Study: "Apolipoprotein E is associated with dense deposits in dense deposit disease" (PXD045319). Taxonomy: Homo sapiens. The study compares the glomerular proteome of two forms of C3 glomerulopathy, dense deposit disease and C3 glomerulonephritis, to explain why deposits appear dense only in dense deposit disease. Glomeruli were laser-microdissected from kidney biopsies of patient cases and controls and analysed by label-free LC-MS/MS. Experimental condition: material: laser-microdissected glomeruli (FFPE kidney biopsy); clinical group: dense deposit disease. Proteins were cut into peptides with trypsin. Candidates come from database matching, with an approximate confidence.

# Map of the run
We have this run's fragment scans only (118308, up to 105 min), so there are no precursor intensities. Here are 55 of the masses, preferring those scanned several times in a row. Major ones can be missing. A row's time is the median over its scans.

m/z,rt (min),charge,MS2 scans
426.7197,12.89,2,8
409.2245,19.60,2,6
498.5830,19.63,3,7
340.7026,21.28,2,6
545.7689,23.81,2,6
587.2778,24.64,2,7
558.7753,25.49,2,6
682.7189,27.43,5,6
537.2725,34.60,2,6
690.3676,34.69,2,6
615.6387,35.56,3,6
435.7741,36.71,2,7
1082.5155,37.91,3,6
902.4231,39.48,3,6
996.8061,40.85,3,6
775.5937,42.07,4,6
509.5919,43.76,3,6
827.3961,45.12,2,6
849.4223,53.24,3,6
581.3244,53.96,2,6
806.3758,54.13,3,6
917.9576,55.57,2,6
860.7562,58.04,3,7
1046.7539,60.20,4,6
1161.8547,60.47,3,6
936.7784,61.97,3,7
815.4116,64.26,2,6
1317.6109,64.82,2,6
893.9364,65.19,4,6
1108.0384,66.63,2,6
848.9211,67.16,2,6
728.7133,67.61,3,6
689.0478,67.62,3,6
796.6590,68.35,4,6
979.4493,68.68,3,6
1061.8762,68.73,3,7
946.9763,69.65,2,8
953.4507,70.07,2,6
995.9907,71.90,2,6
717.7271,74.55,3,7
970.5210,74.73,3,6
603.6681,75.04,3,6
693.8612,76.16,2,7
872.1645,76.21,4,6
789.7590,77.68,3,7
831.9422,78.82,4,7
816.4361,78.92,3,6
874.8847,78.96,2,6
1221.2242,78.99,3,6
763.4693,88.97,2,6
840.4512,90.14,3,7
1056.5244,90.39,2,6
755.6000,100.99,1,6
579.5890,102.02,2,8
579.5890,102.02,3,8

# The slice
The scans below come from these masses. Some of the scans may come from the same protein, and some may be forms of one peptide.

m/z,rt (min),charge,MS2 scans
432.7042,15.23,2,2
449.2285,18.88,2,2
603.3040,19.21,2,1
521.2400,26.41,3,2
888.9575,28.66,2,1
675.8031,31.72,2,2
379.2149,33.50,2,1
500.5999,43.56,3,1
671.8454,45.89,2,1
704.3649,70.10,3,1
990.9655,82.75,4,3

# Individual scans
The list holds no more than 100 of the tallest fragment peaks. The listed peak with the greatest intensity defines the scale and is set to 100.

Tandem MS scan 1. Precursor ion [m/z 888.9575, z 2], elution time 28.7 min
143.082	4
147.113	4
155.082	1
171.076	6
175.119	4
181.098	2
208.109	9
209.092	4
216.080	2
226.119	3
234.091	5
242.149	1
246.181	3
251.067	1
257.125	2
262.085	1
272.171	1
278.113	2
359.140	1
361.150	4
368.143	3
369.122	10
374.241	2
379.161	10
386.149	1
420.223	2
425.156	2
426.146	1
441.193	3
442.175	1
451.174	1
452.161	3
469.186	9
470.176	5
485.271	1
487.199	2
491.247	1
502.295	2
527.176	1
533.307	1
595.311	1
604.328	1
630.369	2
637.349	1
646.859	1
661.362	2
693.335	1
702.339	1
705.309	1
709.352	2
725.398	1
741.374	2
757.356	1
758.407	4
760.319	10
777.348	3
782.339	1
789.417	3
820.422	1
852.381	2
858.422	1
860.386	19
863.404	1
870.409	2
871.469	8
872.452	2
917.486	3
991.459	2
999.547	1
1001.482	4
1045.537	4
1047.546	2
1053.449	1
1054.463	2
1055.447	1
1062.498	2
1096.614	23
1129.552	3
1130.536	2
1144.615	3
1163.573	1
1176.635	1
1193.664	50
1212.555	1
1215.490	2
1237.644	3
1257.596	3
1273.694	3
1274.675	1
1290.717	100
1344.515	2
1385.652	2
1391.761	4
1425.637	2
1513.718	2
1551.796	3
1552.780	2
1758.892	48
Proposed sequence: QPC[Carbamidomethyl]TPPPQLQQQQVK [99%]
Fragment assignments: 147.113 is y(1), 208.109 is b(2)-H2O, 209.092 is b(2)-NH3, 226.119 is b(2), 234.091 is internal C[Carbamidomethyl]T-CO, 242.149 is internal QL, 246.181 is y(2), 257.125 is internal QQ, 262.085 is internal C[Carbamidomethyl]T, 359.140 is internal PC[Carbamidomethyl]T, 368.143 is b(3)-H2O, 369.122 is b(3)-NH3, 374.241 is y(3), 386.149 is b(3), 420.223 is internal PPPQ, 469.186 is b(4)-H2O, 470.176 is b(4)-NH3, 485.271 is y(4)-NH3, 487.199 is b(4), 502.295 is y(4), 533.307 is internal PPPQL, 637.349 is y(11)-NH3++, 661.362 is internal PPPQLQ, 758.407 is y(6), 999.547 is y(8), 1001.482 is b(9)-H2O, 1096.614 is y(9), 1129.552 is b(10)-H2O, 1130.536 is b(10)-NH3, 1176.635 is y(10)-NH3, 1193.664 is y(10), 1257.596 is b(11)-H2O, 1273.694 is y(11)-NH3, 1290.717 is y(11), 1385.652 is b(12)-H2O, 1391.761 is y(12), 1513.718 is b(13)-H2O, 1551.796 is y(13)

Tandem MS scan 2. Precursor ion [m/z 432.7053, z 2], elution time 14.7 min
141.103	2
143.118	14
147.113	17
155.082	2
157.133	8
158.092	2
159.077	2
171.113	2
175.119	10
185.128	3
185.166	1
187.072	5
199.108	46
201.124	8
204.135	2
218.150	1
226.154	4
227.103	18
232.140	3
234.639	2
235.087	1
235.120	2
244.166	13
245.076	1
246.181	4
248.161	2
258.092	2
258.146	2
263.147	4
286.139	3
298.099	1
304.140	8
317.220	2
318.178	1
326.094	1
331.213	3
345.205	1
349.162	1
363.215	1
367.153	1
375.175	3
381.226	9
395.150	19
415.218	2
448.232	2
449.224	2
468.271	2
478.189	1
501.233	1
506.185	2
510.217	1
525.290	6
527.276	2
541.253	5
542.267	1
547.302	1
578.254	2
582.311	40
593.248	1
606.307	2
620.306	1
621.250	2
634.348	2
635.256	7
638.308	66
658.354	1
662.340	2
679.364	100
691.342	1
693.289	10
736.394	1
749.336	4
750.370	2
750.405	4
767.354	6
Proposed sequence: PEPC[Carbamidomethyl]HPK [99%]
Fragment assignments: 147.113 is y(1), 199.108 is a(2), 226.154 is y(2)-H2O, 227.103 is b(2), 244.166 is y(2), 363.215 is y(3)-H2O, 375.175 is y(6)-H2O++, 381.226 is y(3), 395.150 is internal PC[Carbamidomethyl]H, 541.253 is y(4), 593.248 is a(5), 621.250 is b(5), 638.308 is y(5), 749.336 is y(6)-H2O, 767.354 is y(6)

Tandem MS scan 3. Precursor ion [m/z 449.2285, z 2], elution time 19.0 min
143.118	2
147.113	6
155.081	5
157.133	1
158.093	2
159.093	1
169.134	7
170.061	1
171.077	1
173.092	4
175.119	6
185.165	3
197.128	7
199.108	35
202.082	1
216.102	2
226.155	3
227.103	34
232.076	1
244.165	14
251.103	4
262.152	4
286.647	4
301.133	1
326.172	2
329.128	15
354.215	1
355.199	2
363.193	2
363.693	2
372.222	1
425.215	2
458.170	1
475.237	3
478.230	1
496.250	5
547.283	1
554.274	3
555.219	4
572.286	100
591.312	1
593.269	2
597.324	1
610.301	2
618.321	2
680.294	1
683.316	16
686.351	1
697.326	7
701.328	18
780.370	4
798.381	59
Proposed sequence: VPEPCQPK [99%]
Fragment assignments: 147.113 is y(1), 169.134 is a(2), 197.128 is b(2), 199.108 is internal PE-CO, 226.155 is y(2)-H2O, 227.103 is internal PE, 232.076 is internal CQ, 244.165 is y(2), 286.647 is y(5)++, 326.172 is b(3), 329.128 is internal PCQ, 354.215 is y(3)-H2O, 355.199 is y(3)-NH3, 372.222 is y(3), 458.170 is internal EPCQ, 475.237 is y(4), 572.286 is y(5), 683.316 is y(6)-H2O, 701.328 is y(6), 780.370 is y(7)-H2O, 798.381 is y(7)

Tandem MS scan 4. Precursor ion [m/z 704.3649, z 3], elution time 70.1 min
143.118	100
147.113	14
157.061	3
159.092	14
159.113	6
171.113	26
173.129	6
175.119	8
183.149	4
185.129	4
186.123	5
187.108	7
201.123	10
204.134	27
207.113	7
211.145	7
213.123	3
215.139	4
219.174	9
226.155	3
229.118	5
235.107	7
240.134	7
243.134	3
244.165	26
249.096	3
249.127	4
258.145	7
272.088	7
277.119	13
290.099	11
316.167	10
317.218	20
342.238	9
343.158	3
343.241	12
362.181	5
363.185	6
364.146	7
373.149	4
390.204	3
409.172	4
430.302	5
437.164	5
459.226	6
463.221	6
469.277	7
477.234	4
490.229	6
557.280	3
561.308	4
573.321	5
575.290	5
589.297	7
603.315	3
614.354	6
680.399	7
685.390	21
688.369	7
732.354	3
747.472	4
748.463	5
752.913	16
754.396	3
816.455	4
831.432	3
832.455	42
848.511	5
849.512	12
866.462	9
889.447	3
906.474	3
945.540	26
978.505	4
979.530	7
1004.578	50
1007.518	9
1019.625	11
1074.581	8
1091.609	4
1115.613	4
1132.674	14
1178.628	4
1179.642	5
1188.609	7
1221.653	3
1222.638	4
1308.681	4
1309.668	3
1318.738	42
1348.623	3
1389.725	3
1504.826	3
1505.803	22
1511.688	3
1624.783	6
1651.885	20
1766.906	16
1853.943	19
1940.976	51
Proposed sequence: GLSSDFWGEKPNLSYIIGK [99%]
Fragment assignments: 143.118 is a(2), 147.113 is y(1), 159.092 is W immonium, 159.113 is y(3)++, 171.113 is b(2), 173.129 is internal LS-CO, 186.123 is y(2)-H2O, 187.108 is y(2)-NH3, 201.123 is internal LS, 204.134 is y(2), 226.155 is internal KP, 240.134 is b(3)-H2O, 258.145 is b(3), 272.088 is internal SSD-H2O, 290.099 is internal SSD, 317.218 is y(3), 373.149 is internal WGE, 430.302 is y(4), 437.164 is internal SSDF, 680.399 is y(6), 688.369 is internal PNLSYI, 752.913 is y(13)++, 1004.578 is y(9), 1132.674 is y(10), 1318.738 is y(12), 1504.826 is y(13), 1651.885 is y(14), 1766.906 is y(15), 1853.943 is y(16), 1940.976 is y(17)

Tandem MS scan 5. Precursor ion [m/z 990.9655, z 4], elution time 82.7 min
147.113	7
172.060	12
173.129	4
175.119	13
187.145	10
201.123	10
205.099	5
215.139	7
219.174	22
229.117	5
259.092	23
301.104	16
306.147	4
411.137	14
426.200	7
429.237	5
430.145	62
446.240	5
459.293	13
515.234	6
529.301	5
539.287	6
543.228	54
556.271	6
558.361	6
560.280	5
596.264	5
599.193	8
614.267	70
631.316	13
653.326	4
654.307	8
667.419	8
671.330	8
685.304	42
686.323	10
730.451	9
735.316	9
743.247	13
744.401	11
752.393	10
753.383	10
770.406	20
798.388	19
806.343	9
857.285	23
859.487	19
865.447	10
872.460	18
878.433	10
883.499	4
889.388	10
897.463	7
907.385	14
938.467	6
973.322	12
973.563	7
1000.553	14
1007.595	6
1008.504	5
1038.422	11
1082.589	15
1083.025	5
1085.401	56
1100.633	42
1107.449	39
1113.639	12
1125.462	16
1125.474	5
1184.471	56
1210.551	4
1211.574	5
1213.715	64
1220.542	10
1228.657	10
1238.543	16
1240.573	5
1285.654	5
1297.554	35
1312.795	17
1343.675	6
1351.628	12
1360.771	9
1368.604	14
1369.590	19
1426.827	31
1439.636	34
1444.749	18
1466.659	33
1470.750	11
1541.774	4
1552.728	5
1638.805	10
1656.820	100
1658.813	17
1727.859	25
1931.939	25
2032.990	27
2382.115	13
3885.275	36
Proposed sequence: YRGDQDATMSILDISMMTGFAPDTDDLKQLANGVDR [99%]
Fragment assignments: 175.119 is y(1), 306.147 is internal TGF, 429.237 is internal SILD, 446.240 is y(4), 560.280 is y(5), 631.316 is y(6), 735.316 is b(6), 744.401 is y(7), 806.343 is b(7), 872.460 is y(8), 889.388 is b(8)-H2O, 907.385 is b(8), 1000.553 is y(9), 1038.422 is b(9), 1107.449 is b(10)-H2O, 1113.639 is y(10), 1125.462 is b(10), 1210.551 is a(11), 1220.542 is b(11)-H2O, 1228.657 is y(11), 1238.543 is b(11), 1343.675 is y(12), 1351.628 is b(12), 1444.749 is y(13), 1466.659 is b(13), 1541.774 is y(14)-H2O, 1638.805 is y(15)-H2O, 1656.820 is y(15), 1727.859 is y(16), 1931.939 is y(18), 2032.990 is y(19), 2382.115 is y(22)

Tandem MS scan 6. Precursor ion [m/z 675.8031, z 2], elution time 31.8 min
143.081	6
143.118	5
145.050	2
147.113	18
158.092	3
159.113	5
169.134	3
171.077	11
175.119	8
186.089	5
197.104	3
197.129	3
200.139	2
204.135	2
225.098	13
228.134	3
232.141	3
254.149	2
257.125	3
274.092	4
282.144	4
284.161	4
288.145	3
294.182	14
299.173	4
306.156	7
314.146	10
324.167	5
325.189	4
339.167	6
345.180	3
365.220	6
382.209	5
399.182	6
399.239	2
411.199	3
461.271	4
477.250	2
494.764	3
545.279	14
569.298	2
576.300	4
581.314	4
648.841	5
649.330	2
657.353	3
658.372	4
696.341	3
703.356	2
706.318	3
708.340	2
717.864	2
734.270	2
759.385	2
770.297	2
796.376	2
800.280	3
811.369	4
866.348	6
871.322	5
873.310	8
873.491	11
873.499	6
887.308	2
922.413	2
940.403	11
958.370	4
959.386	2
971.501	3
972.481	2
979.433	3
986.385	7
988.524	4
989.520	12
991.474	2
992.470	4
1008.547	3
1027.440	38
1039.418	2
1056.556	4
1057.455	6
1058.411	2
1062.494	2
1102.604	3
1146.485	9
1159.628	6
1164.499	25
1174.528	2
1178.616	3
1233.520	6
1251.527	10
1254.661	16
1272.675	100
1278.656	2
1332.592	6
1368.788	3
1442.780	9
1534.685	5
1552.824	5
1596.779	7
Proposed sequence: VSHSEDDCLAFK [99%]
Fragment assignments: 147.113 is y(1), 159.113 is a(2), 294.182 is y(2), 306.156 is b(3)-H2O, 324.167 is b(3), 365.220 is y(3), 411.199 is b(4), 461.271 is y(4)-NH3, 581.314 is y(5), 696.341 is y(6), 770.297 is b(7), 811.369 is y(7), 873.310 is b(8), 940.403 is y(8), 986.385 is b(9), 1027.440 is y(9), 1039.418 is b(10)-H2O, 1146.485 is y(10)-H2O, 1164.499 is y(10), 1233.520 is y(11)-H2O, 1251.527 is y(11)

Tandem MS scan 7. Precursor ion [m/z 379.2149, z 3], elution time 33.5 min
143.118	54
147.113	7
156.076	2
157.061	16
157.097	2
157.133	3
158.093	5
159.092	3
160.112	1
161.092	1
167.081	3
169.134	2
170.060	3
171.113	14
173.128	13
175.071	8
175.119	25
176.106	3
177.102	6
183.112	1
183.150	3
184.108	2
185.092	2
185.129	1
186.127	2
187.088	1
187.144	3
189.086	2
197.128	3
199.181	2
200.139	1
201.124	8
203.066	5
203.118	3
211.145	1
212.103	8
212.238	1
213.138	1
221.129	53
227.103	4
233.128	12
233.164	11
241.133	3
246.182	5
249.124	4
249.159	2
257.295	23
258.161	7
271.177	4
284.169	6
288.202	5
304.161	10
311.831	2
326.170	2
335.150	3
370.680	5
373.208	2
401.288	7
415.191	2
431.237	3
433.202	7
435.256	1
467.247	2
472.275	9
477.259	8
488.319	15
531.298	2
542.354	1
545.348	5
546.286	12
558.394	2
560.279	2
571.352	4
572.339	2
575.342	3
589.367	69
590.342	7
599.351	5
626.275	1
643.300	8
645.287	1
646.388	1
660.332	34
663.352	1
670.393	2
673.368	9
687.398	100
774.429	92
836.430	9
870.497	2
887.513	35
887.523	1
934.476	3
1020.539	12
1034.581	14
Proposed sequence: TFISPIK[Methyl]C[Carbamidomethyl]R [90%]
Fragment assignments: 157.097 is internal SP-CO, 158.093 is y(1)-NH3, 167.081 is internal SP-H2O, 173.128 is internal IS-CO, 175.119 is y(1), 183.112 is internal IS-H2O, 183.150 is internal PI-CO, 185.092 is internal SP, 201.124 is internal IS, 211.145 is internal PI, 221.129 is a(2), 249.124 is b(2), 335.150 is y(2), 373.208 is p-H2O+++, 435.256 is y(7)-H2O++, 477.259 is y(3), 546.286 is b(5), 590.342 is y(4), 687.398 is y(5), 774.429 is y(6), 887.513 is y(7), 1034.581 is y(8)

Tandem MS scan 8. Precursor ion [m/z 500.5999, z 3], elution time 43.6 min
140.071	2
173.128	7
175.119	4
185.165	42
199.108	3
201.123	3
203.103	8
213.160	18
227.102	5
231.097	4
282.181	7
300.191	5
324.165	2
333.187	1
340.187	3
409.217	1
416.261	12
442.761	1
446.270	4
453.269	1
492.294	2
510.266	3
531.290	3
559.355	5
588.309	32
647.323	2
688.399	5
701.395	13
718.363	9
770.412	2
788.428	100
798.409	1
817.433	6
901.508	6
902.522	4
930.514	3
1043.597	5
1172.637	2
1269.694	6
Proposed sequence: TEPELLVAHAYTR [99%]
Fragment assignments: 175.119 is y(1), 203.103 is a(2), 231.097 is b(2), 324.165 is y(5)++, 409.217 is y(7)++, 510.266 is y(4), 531.290 is b(10)++, 647.323 is y(5), 718.363 is y(6), 817.433 is y(7), 930.514 is y(8), 1043.597 is y(9), 1172.637 is y(10), 1269.694 is y(11)
Probable second peptide in the scan: VLSIGDGIAR, 2+, precursor 500.79. Ions: 213.160 is b(2), 300.191 is b(3), 416.261 is y(4), 588.309 is y(6), 701.395 is y(7), 788.428 is y(8), 901.508 is y(9)

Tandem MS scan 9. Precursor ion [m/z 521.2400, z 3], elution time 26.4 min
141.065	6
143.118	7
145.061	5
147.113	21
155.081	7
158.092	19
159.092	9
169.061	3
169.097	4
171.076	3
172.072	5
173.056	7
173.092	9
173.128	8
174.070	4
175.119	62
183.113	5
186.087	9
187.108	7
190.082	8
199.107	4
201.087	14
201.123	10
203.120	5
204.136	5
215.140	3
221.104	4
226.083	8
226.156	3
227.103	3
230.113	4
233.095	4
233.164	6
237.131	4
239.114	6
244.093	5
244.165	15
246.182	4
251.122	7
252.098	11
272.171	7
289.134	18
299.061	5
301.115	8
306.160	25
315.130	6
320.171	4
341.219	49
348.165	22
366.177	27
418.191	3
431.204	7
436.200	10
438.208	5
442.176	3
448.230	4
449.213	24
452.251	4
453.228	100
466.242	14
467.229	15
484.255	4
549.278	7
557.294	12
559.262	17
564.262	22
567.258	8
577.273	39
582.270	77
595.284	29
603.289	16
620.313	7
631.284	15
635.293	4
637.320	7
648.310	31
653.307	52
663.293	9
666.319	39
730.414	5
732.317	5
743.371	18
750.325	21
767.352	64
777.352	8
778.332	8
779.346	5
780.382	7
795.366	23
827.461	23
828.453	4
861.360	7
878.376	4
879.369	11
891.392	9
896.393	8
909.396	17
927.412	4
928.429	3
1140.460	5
Proposed sequence: EVHTQAENAEFMR [99%]
Fragment assignments: 158.092 is y(1)-NH3, 173.092 is internal AE-CO, 175.119 is y(1), 186.087 is internal NA, 201.087 is internal AE, 201.123 is a(2), 221.104 is internal HT-H2O, 226.083 is internal EN-H2O, 230.113 is internal TQ, 239.114 is internal HT, 244.093 is internal EN, 289.134 is y(2)-NH3, 306.160 is y(2), 315.130 is internal AEN, 348.165 is b(3)-H2O, 366.177 is b(3), 436.200 is y(3)-NH3, 438.208 is internal HTQA, 449.213 is b(4)-H2O, 453.228 is y(3), 466.242 is internal VHTQ, 467.229 is b(4), 564.262 is y(4)-H2O, 577.273 is b(5)-H2O, 582.270 is y(4), 595.284 is b(5), 635.293 is y(5)-H2O, 648.310 is b(6)-H2O, 653.307 is y(5), 666.319 is b(6), 750.325 is y(6)-NH3, 767.352 is y(6), 777.352 is b(7)-H2O, 778.332 is b(7)-NH3, 795.366 is b(7), 878.376 is y(7)-H2O, 879.369 is y(7)-NH3, 891.392 is b(8)-H2O, 896.393 is y(7)

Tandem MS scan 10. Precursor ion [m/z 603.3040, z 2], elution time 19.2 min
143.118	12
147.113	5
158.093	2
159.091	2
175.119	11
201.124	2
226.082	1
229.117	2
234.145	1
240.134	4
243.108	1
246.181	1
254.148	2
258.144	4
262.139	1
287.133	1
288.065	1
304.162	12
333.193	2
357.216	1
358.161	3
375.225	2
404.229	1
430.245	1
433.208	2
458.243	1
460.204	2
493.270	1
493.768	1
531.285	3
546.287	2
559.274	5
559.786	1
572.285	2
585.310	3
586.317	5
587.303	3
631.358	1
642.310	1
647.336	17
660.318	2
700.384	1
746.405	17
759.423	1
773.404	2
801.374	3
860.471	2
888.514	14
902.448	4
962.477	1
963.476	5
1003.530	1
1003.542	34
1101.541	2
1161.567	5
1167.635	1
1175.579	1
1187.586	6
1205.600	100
Proposed sequence: SDDK[Methyl]VTLEER [90%]
Fragment assignments: 158.093 is y(1)-NH3, 175.119 is y(1), 201.124 is internal VT, 258.144 is internal DK[Methyl], 287.133 is y(2)-NH3, 304.162 is y(2), 433.208 is y(3), 460.204 is b(4), 493.270 is y(8)-H2O++, 493.768 is y(8)-H2O++ iso1, 546.287 is y(4), 559.274 is b(5), 559.786 is y(9)++, 642.310 is b(6)-H2O, 647.336 is y(5), 660.318 is b(6), 746.405 is y(6), 773.404 is b(7), 888.514 is y(7), 902.448 is b(8), 1003.542 is y(8), 1101.541 is y(9)-NH3, 1205.600 is p

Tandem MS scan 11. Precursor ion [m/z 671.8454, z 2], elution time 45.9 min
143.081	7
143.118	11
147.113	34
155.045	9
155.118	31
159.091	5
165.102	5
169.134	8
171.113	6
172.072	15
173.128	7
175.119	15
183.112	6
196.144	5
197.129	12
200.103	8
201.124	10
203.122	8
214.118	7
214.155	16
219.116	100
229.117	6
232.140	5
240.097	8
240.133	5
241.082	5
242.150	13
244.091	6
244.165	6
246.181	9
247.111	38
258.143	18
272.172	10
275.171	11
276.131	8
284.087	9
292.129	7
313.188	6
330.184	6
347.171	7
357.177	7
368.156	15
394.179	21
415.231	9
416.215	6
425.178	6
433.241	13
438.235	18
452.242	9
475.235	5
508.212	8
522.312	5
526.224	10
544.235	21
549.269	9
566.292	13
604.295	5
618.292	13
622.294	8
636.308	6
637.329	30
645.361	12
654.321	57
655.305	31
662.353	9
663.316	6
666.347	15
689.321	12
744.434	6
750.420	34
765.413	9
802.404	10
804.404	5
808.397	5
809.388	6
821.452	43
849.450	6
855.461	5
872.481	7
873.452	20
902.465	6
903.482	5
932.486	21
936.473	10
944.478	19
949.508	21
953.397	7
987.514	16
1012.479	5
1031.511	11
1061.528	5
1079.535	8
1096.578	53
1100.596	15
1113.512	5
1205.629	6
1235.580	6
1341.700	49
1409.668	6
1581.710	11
Proposed sequence: M[Oxidation]VFQALAQYQK [99%]
Fragment assignments: 147.113 is y(1), 183.112 is b(2)-CH4SO, 219.116 is a(2), 247.111 is b(2), 258.143 is y(2)-NH3, 275.171 is y(2), 313.188 is internal QAL, 347.171 is internal FQA, 394.179 is b(3), 438.235 is y(3), 549.269 is y(4)-NH3, 566.292 is y(4), 637.329 is y(5), 750.420 is y(6), 821.452 is y(7), 932.486 is y(8)-NH3, 949.508 is y(8), 1096.578 is y(9)

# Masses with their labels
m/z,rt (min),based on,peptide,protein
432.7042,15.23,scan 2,PEPC[Carbamidomethyl]HPK,SPRR1B (or a close relative)
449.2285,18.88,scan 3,VPEPCQPK,SPRR1B (or a close relative)
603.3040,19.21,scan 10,SDDK[Methyl]VTLEER,C3
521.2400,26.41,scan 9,EVHTQAENAEFMR,HMOX1
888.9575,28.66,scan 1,QPC[Carbamidomethyl]TPPPQLQQQQVK,SPRR1B
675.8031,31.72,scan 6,VSHSEDDCLAFK,C3
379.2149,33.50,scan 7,TFISPIK[Methyl]C[Carbamidomethyl]R,C3
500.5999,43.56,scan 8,TEPELLVAHAYTR,HMOX1
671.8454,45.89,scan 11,M[Oxidation]VFQALAQYQK,C3
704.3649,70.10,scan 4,GLSSDFWGEKPNLSYIIGK,C3
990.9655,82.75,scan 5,YRGDQDATMSILDISMMTGFAPDTDDLKQLANGVDR,C3

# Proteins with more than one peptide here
- Scans 1, 2 and 3: 3 peptides of Cornifin-B (SPRR1B, P22528). These scans cover residues 8-22 and 46-60 of its 89 residues. 2 of the peptides could also come from a close relative.
- Scans 4, 5, 6, 7, 10 and 11: 6 peptides of Complement C3 (C3, P01024). These scans cover residues 1274-1284, 1392-1427, 1451-1462, 1523-1532, 1583-1591 and 1606-1624 of its 1663 residues.
- Scans 8 and 9: 2 peptides of Heme oxygenase 1 (HMOX1, P09601). These scans cover residues 23-35 and 124-136 of its 288 residues.